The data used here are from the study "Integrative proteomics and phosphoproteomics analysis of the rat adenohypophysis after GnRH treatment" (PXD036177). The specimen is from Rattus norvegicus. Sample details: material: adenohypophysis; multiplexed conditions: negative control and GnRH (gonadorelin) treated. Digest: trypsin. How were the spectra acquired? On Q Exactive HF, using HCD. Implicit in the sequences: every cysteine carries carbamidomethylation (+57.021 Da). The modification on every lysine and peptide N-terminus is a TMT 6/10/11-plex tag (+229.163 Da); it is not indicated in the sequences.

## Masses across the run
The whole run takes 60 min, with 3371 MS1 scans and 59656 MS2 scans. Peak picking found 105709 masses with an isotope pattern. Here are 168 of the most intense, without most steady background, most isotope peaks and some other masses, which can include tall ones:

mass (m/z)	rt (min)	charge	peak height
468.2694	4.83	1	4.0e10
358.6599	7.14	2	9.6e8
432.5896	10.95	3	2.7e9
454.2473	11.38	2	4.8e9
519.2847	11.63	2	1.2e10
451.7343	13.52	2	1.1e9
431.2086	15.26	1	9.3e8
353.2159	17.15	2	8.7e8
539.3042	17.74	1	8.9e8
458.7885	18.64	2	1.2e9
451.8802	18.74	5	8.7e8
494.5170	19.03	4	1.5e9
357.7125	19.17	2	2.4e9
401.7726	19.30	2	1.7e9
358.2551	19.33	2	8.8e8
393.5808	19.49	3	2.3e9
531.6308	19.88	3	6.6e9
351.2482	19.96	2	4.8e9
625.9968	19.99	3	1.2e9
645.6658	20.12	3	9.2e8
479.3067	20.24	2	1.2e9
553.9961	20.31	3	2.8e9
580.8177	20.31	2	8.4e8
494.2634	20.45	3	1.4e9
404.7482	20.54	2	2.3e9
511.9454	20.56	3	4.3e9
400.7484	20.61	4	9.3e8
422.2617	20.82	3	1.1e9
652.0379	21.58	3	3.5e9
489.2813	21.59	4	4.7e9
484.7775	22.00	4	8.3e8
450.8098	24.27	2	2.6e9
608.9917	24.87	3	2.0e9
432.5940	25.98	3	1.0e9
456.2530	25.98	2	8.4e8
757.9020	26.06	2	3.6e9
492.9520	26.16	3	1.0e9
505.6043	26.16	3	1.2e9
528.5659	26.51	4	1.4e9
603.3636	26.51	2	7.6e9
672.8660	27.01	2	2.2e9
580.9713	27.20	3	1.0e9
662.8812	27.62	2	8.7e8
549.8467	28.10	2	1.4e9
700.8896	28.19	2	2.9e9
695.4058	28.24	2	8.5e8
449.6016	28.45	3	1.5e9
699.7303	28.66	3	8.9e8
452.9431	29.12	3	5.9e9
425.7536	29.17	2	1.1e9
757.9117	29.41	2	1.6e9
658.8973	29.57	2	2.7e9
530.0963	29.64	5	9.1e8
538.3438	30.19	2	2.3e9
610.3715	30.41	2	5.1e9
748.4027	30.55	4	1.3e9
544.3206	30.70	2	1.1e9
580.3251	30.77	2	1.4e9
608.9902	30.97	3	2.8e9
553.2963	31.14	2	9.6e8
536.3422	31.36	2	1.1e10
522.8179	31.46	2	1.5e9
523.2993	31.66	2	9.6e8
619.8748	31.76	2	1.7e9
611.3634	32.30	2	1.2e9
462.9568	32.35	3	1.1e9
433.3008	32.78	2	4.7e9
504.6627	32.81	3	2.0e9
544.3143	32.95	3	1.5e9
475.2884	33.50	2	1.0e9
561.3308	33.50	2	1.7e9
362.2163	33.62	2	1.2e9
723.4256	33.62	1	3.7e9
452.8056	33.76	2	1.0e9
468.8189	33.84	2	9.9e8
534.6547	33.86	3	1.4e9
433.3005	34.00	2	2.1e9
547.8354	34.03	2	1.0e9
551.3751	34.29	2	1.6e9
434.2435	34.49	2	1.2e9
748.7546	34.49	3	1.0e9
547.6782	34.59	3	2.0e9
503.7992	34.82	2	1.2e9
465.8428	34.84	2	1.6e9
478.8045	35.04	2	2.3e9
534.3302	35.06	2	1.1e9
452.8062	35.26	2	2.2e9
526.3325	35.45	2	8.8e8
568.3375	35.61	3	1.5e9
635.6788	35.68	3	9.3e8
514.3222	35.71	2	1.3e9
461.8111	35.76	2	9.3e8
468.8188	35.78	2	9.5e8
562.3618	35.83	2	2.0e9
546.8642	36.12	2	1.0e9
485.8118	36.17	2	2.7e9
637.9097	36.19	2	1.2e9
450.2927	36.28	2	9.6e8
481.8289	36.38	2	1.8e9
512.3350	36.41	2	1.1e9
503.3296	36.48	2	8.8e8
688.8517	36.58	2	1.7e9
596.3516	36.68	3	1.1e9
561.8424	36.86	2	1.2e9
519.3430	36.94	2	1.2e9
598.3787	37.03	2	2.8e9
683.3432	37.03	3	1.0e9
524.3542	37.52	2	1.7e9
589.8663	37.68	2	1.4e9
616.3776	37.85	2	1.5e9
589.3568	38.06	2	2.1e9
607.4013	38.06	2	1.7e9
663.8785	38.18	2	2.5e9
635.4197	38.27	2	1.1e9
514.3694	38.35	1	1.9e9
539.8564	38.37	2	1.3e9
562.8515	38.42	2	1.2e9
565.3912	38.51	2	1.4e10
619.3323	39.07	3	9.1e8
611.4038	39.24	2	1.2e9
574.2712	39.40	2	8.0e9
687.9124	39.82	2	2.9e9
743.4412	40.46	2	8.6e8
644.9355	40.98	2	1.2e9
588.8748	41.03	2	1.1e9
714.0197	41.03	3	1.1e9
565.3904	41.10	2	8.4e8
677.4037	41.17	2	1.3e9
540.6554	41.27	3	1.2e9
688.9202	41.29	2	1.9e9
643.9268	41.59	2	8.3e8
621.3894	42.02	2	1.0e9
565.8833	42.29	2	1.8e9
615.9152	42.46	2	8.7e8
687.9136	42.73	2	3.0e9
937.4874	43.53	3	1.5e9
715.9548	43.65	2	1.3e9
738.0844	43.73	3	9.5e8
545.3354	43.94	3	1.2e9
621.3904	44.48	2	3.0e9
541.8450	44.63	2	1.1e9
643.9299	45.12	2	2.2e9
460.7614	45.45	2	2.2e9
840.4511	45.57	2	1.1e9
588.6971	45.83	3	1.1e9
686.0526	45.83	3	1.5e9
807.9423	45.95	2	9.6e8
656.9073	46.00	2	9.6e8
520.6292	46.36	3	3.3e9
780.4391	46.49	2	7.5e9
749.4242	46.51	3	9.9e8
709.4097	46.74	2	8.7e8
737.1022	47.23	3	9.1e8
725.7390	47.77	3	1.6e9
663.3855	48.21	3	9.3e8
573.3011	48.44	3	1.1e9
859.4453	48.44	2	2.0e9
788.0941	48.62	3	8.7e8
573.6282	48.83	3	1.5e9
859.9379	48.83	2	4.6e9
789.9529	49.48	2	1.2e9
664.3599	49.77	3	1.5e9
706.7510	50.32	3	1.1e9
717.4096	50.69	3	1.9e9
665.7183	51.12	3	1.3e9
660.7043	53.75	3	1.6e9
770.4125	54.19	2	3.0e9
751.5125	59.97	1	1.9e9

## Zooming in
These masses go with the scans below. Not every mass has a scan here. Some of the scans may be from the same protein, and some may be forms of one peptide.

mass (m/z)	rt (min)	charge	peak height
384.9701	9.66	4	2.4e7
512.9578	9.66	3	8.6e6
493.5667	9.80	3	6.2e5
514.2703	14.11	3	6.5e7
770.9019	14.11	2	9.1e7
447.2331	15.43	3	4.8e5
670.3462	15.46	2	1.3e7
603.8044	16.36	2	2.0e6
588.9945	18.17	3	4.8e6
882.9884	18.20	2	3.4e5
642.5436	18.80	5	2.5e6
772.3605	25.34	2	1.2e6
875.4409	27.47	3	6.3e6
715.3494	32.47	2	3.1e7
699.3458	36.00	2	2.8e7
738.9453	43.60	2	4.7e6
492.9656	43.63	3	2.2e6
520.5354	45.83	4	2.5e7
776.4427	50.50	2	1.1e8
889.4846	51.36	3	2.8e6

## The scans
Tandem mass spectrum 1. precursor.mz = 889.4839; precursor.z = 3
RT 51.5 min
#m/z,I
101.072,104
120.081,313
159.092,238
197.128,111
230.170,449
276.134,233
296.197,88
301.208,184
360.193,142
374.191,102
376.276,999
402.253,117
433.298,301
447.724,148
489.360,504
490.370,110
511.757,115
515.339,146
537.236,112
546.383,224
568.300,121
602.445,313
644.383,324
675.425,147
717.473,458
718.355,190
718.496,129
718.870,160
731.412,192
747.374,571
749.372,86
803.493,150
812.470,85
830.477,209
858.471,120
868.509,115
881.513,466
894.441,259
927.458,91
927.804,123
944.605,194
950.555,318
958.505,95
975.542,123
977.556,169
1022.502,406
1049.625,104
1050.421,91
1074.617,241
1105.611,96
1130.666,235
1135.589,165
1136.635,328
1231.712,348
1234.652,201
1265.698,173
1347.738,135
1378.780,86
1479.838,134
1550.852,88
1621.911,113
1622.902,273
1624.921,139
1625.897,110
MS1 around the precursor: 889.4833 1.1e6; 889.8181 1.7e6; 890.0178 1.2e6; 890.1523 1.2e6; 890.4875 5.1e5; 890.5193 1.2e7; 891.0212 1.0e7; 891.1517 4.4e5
First choice: M[Oxidation]CPIFQISNVTGENLDLLK (99%)
Peak assignments: {"imm(Q)": 101.07, "imm(F)": 120.08, "cleaved tag": 230.17, "y1": 376.28, "y2": 489.36, "b2": 537.24, "y3": 602.45, "y4": 717.47, "b4": 747.37, "b5": 894.44, "y6": 944.61, "b6-64": 958.51, "b6": 1022.50, "y8": 1130.67, "b7": 1135.59, "y9": 1231.71}

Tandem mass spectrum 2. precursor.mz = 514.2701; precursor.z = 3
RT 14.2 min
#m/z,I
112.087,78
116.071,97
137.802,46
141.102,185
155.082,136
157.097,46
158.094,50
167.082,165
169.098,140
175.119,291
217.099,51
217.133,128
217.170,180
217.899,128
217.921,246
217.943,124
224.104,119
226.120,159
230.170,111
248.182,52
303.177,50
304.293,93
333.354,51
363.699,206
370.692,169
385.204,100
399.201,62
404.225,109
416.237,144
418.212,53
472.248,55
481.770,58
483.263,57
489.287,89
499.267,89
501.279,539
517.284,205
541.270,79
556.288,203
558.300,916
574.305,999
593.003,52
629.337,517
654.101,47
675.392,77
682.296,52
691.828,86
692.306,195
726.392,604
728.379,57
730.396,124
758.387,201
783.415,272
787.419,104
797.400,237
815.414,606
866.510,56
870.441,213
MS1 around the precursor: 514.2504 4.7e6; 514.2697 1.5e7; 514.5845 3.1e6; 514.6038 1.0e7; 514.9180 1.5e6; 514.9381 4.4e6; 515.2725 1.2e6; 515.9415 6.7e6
First choice: GETGPSGPAGPTGAR (99%)
Peak assignments: {"imm(R-17)": 112.09, "int. PA-28": 141.10, "int. GP": 155.08, "y1-17": 158.09, "int. PA": 169.10, "y1": 175.12, "int. GPA": 226.12, "cleaved tag": 230.17, "y3": 303.18, "y8(2+)": 363.70, "y4": 404.23, "b2": 416.24, "y5-18": 483.26, "a3": 489.29, "b3-18": 499.27, "y5": 501.28, "b3": 517.28, "y6-17": 541.27, "b4-18": 556.29, "y6": 558.30, "b4": 574.31, "y7": 629.34, "y8": 726.39, "a6": 730.40, "b6": 758.39, "y9": 783.42, "a7": 787.42, "b7-18": 797.40, "b7": 815.41, "y10": 870.44}

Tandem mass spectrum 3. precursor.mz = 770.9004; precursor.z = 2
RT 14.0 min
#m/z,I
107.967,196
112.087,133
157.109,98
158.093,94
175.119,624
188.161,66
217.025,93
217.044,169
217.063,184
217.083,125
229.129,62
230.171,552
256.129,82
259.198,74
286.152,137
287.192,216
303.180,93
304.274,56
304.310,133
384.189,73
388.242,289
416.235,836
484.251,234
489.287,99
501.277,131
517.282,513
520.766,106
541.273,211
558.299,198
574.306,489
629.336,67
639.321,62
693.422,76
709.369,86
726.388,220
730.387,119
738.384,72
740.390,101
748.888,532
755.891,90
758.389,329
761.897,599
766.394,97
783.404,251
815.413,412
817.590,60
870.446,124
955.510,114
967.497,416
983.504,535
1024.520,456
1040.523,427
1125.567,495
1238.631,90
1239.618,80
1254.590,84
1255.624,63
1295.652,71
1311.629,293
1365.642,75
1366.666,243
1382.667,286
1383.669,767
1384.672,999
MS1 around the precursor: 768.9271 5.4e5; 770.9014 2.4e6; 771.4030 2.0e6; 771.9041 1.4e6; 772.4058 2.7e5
The same neutral mass as scan 2, at another charge and at about the same time. Recurring here: scan 2's y1, y3, y5, y6, y7, y8, y9 and y10.
First choice: GETGPSGPAGPTGAR (99%)
Peak assignments: {"imm(R-17)": 112.09, "y1-18": 157.11, "y1-17": 158.09, "y1": 175.12, "y2-17": 229.13, "cleaved tag": 230.17, "int. TGP": 256.13, "a1": 259.20, "y3-17": 286.15, "b1": 287.19, "y3": 303.18, "a2": 388.24, "b2": 416.24, "y11(2+)": 484.25, "a3": 489.29, "y5": 501.28, "b3": 517.28, "y6-17": 541.27, "y6": 558.30, "b4": 574.31, "y7": 629.34, "y8-17": 709.37, "y8": 726.39, "b6": 758.39, "precursor-18(2+)": 761.90, "y9-17": 766.39, "y9": 783.40, "b7": 815.41, "y10": 870.45, "a9": 955.51, "y11": 967.50, "b9": 983.50, "y12": 1024.52, "b10": 1040.52, "y13": 1125.57, "b12": 1238.63, "b13": 1295.65, "b14": 1366.67}

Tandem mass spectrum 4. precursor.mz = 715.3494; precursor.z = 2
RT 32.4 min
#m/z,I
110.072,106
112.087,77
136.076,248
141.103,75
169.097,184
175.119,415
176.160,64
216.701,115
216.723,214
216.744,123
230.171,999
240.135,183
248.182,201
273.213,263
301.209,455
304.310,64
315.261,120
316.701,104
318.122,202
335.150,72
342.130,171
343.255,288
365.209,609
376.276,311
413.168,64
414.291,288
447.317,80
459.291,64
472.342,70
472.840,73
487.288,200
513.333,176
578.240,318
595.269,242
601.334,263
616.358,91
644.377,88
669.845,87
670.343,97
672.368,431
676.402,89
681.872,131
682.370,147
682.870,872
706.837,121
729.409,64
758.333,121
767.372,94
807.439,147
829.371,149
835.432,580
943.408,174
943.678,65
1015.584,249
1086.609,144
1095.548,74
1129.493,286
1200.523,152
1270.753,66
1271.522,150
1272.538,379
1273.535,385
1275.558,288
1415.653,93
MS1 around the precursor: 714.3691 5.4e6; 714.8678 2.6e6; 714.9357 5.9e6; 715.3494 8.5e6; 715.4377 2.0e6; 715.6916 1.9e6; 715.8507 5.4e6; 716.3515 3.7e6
First choice: AWNAYPYCR (99%)
Peak assignments: {"imm(R-17)": 112.09, "imm(Y)": 136.08, "y1": 175.12, "cleaved tag": 230.17, "a1": 273.21, "b1": 301.21, "y2-17": 318.12, "y2": 335.15, "a2": 459.29, "b2": 487.29, "y4-17": 578.24, "y4": 595.27, "b3": 601.33, "a4": 644.38, "b4": 672.37, "precursor-17(2+)": 706.84, "y5": 758.33, "a5": 807.44, "y6": 829.37, "b5": 835.43, "y7": 943.41, "b7": 1095.55, "y8": 1129.49}

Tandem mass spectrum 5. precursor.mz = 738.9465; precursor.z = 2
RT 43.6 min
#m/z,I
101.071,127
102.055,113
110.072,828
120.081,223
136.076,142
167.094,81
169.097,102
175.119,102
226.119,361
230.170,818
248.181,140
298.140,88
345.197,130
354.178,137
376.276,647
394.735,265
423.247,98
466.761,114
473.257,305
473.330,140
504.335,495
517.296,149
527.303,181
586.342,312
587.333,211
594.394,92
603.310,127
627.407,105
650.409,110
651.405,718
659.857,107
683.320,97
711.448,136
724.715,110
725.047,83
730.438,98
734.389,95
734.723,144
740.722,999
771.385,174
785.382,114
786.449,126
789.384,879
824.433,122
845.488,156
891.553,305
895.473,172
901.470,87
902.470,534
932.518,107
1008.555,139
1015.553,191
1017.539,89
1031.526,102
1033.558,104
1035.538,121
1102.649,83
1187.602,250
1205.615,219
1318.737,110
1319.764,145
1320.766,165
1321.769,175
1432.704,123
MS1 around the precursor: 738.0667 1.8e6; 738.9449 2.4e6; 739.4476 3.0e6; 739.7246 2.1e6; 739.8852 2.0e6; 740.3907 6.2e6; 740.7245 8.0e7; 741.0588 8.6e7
First choice: NELPTVAFK (90%)
Peak assignments: {"imm(E)": 102.06, "imm(F)": 120.08, "cleaved tag": 230.17, "y1": 376.28, "b2": 473.26, "b3": 586.34, "precursor-17(2+)": 730.44, "y6": 891.55}

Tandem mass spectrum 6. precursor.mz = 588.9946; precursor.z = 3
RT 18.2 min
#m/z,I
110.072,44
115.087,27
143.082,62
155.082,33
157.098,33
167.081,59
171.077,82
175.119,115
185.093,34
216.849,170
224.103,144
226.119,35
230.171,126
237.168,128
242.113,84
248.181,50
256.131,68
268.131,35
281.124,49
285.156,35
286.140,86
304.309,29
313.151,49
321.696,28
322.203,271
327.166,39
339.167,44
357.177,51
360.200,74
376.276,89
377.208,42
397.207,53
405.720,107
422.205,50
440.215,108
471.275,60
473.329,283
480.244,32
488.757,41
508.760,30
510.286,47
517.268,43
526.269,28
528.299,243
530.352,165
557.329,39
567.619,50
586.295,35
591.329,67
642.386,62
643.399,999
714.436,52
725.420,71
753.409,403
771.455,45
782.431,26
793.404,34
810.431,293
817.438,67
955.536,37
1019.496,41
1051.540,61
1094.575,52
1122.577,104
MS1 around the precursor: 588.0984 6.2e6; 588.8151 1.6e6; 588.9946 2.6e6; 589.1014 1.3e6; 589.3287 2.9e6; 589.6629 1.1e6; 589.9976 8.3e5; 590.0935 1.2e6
First choice: GPSGPQGPSGAP[Oxidation]GPK (90%)
Peak assignments: {"int. P[Oxidation]G-28": 143.08, "int. GP": 155.08, "int. PS-28": 157.10, "int. PS-18": 167.08, "int. P[Oxidation]G": 171.08, "int. PS": 185.09, "int. PSG-18": 224.10, "int. PQ": 226.12, "cleaved tag": 230.17, "y2(2+)": 237.17, "int. PSG": 242.11, "int. P[Oxidation]GP": 268.13, "int. PSGA": 313.15, "y4(2+)": 322.20, "int. PSGP": 339.17, "y1": 376.28, "b3": 471.28, "y2": 473.33, "b4-18": 510.29, "b4": 528.30, "y3": 530.35, "y4": 643.40, "y5": 714.44, "a6": 725.42, "b6": 753.41, "y6": 771.46, "a7": 782.43, "b7-17": 793.40, "b7": 810.43, "y8": 955.54, "b10": 1051.54, "a11": 1094.58, "b11": 1122.58}

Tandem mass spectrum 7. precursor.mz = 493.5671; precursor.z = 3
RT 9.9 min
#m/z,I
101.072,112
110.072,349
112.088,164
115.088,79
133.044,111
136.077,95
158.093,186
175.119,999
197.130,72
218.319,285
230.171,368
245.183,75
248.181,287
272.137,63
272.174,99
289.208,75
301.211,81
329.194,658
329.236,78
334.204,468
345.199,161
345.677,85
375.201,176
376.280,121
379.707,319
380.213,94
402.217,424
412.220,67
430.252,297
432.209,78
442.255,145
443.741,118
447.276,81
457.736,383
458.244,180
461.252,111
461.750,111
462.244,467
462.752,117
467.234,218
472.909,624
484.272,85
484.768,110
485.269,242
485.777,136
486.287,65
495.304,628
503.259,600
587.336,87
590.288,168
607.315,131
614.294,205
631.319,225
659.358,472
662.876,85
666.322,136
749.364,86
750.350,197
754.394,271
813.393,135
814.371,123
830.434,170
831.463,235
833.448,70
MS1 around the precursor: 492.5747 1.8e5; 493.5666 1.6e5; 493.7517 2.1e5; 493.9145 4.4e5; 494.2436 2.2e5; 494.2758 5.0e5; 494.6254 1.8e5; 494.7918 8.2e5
First choice: DPPCNPHCPR (80%) / something else (20%)
Peak assignments: {"imm(H)": 110.07, "imm(R-17)": 112.09, "imm(C(cam))": 133.04, "y1-17": 158.09, "y1": 175.12, "cleaved tag": 230.17, "y2": 272.17, "b1": 345.20, "y3": 432.21, "b2": 442.26, "y5": 666.32, "b5": 813.39}

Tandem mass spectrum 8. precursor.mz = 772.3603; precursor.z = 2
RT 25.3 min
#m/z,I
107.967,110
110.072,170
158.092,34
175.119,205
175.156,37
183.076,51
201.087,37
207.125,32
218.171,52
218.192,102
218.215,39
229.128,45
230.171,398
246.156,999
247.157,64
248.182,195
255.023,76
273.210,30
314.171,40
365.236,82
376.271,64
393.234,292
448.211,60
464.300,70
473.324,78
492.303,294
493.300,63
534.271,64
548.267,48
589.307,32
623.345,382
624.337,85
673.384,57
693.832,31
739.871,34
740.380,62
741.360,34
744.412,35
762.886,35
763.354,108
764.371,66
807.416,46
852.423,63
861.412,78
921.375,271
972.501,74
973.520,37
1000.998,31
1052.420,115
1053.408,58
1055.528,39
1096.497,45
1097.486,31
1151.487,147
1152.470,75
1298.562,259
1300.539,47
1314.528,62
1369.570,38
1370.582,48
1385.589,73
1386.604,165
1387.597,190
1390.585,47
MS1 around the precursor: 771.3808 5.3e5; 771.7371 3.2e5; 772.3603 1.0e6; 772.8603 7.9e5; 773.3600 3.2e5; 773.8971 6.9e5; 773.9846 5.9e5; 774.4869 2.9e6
First choice: YVMPSCESDAR (99%)
Peak assignments: {"y1-17": 158.09, "y1": 175.12, "y2-17": 229.13, "cleaved tag": 230.17, "y2": 246.16, "a1": 365.24, "b1": 393.23, "y4": 448.21, "b2": 492.30, "b3": 623.35, "precursor-18(2+)": 763.35, "y8": 921.38, "y9": 1052.42, "b7": 1096.50, "y10": 1151.49, "b9": 1298.56}

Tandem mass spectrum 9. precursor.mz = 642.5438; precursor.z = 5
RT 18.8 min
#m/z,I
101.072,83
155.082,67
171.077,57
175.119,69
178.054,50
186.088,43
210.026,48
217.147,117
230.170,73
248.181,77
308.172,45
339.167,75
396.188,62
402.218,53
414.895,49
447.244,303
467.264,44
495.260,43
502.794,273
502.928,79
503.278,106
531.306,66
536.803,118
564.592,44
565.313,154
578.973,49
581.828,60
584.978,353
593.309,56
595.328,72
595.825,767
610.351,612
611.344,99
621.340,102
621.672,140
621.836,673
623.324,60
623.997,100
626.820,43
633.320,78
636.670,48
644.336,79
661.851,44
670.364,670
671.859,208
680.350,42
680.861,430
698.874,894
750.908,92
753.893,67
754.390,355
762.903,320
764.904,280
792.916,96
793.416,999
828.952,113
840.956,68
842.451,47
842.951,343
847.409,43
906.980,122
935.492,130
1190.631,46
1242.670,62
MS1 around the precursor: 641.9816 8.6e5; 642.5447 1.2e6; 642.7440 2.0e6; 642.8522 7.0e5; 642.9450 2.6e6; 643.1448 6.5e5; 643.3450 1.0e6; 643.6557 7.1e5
First choice: none found

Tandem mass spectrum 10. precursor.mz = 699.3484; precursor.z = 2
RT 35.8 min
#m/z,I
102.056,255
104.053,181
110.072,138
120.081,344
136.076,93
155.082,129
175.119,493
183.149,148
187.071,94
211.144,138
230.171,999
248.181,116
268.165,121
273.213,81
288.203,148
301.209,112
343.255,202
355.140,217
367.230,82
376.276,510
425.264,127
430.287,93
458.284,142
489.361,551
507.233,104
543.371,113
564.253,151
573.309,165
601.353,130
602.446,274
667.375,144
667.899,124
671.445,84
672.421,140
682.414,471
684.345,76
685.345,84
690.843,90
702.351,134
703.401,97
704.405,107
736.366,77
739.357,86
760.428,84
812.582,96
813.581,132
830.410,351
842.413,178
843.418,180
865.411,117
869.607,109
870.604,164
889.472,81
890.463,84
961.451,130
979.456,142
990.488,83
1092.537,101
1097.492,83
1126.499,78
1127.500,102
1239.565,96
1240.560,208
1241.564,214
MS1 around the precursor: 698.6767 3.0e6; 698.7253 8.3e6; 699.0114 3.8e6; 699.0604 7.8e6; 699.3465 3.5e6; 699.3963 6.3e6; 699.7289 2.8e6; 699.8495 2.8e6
First choice: ACFGAENLMR (99%)
Peak assignments: {"imm(E)": 102.06, "imm(M)": 104.05, "imm(F)": 120.08, "y1": 175.12, "cleaved tag": 230.17, "a1": 273.21, "b1": 301.21, "precursor-17(2+)": 690.84, "b5": 736.37, "b6": 865.41, "b7-18": 961.45, "b7": 979.46, "b8": 1092.54, "y9": 1097.49}
Probably co-isolated: HNEETGDNVGPLIIK/3 at m/z 698.73, with y1 376.28, y2 489.36, y3 602.45, b4 739.36, y5 812.58, y6 869.61, b8 1126.50

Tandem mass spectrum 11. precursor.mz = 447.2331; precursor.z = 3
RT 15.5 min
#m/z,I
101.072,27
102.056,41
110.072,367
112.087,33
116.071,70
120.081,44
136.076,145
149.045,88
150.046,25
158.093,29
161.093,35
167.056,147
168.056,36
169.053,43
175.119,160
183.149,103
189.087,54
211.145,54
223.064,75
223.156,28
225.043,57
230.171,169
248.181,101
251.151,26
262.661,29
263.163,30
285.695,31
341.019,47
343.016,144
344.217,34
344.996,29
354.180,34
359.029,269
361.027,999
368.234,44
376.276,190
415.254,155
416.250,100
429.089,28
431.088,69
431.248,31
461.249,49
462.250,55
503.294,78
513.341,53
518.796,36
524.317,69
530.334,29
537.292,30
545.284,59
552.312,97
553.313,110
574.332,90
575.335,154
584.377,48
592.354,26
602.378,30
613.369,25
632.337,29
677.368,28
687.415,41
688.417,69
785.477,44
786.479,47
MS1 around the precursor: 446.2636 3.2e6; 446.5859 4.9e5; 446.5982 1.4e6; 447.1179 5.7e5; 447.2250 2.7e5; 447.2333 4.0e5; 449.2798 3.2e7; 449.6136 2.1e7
First choice: NSNYESIQR (90%)
Peak assignments: {"imm(Q)": 101.07, "imm(E)": 102.06, "imm(R-17)": 112.09, "imm(Y)": 136.08, "y1-17": 158.09, "y1": 175.12, "cleaved tag": 230.17, "b1": 344.22, "b2": 431.25, "y4": 503.29, "b3": 545.28, "y5": 632.34}

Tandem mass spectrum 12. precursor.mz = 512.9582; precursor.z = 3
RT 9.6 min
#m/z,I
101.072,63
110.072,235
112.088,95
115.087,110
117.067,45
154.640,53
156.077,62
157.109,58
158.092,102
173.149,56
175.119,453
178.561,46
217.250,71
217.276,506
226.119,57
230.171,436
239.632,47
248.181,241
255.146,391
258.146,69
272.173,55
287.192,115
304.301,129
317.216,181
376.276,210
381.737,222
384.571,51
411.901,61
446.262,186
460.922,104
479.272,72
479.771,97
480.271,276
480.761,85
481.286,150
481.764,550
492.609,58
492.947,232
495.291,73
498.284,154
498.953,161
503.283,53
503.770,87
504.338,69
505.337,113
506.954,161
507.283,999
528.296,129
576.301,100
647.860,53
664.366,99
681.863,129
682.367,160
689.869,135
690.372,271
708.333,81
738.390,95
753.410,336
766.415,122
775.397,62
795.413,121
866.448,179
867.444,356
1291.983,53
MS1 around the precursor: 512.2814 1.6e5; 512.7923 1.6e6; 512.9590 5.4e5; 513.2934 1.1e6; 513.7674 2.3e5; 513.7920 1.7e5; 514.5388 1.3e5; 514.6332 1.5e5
First choice: RMEEETKR (95%)
Peak assignments: {"imm(R-17)": 112.09, "y1-18": 157.11, "y1-17": 158.09, "y1": 175.12, "cleaved tag": 230.17, "y3(2+)": 317.22, "y4(2+)": 381.74, "y5(2+)": 446.26, "precursor-18(3+)": 506.95, "precursor-17(3+)": 507.28, "y7(2+)": 576.30, "b4": 775.40}

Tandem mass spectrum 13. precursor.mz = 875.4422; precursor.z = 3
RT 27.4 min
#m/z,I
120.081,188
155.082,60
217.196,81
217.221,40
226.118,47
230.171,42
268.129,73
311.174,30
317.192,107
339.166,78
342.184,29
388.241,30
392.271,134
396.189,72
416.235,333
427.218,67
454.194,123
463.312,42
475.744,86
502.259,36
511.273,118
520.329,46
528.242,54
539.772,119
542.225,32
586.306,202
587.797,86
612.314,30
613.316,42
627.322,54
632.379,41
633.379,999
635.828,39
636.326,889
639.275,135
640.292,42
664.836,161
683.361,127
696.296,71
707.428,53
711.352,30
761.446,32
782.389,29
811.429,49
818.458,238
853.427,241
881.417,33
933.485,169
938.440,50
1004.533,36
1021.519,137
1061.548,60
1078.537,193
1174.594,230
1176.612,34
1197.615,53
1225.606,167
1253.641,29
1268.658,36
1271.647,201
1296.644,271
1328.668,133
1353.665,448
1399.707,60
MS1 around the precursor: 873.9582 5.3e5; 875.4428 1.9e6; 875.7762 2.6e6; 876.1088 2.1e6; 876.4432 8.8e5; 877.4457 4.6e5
First choice: none found

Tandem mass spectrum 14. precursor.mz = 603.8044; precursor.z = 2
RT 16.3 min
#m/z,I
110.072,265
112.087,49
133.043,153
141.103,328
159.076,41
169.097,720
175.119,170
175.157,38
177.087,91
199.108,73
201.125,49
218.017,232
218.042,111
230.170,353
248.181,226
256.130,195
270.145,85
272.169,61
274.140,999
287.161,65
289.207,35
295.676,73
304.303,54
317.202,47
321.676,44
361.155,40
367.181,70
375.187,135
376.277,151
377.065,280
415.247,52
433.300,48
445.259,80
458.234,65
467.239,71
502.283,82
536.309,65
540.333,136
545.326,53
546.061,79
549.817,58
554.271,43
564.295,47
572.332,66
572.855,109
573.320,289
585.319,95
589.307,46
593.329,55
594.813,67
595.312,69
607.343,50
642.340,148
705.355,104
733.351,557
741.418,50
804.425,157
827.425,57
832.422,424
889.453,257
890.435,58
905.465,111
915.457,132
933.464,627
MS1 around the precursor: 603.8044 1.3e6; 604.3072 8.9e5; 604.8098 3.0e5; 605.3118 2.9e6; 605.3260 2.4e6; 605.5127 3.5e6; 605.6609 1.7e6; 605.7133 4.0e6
First choice: SQGACVTPAS (99%)
Peak assignments: {"imm(C(cam))": 133.04, "y2-18": 159.08, "y2": 177.09, "cleaved tag": 230.17, "y3-18": 256.13, "int. TPA": 270.15, "y3": 274.14, "a1": 289.21, "b1": 317.20, "int. CVT": 361.16, "y4": 375.19, "b2": 445.26, "b3": 502.28, "a4": 545.33, "b4": 573.32, "a5": 705.36, "b5": 733.35, "a6": 804.43, "b6": 832.42, "a7": 905.47, "b7-18": 915.46, "b7": 933.46}

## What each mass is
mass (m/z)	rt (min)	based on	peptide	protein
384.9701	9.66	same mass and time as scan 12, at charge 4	RMEEETKR	Pitpna
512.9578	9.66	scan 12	RMEEETKR	Pitpna
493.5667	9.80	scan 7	DPPCNPHCPR (uncertain)	Smoc1, if the peptide is right
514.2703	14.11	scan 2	GETGPSGPAGPTGAR	Col1a1
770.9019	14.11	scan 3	GETGPSGPAGPTGAR	Col1a1
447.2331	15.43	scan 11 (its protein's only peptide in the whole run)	NSNYESIQR	Pptc7 (rests on one peptide)
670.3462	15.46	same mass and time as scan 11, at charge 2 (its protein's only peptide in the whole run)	NSNYESIQR	Pptc7 (rests on one peptide)
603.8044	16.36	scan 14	SQGACVTPAS	Gtpbp1
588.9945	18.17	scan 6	GPSGPQGPSGAP[Oxidation]GPK	Col1a1
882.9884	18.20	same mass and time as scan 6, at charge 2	GPSGPQGPSGAP[Oxidation]GPK	Col1a1
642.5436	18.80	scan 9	no label	-
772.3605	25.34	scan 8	YVMPSCESDAR	Smoc1
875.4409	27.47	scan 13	no label	-
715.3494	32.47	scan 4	AWNAYPYCR	Pitpna (or a close relative)
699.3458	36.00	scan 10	ACFGAENLMR	Gnl3l
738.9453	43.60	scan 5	NELPTVAFK	Gnl3l
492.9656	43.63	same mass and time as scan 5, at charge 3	NELPTVAFK	Gnl3l
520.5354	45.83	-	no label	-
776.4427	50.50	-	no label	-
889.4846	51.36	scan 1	M[Oxidation]CPIFQISNVTGENLDLLK	Gtpbp1

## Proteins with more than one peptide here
- Scans 1 and 14: 2 peptides of GTP-binding protein 1 (Gtpbp1, D2XV59). These scans cover residues 359-377 and 658-667 of its 669 residues.
- Scans 2, 3 and 6: 2 peptides of Collagen alpha-1(I) chain (Col1a1, P02454). These scans cover residues 405-419 and 771-785 of its 1453 residues.
- Scans 4 and 12: 2 peptides of Phosphatidylinositol transfer protein alpha isoform (Pitpna, P16446). These scans cover residues 88-96 and 246-253 of its 271 residues. 1 of the peptides could also come from a close relative.
- Scans 5 and 10: 2 peptides of G protein nucleolar 3 like (Gnl3l, D3ZMZ9). These scans cover residues 242-250 and 280-289 of its 634 residues.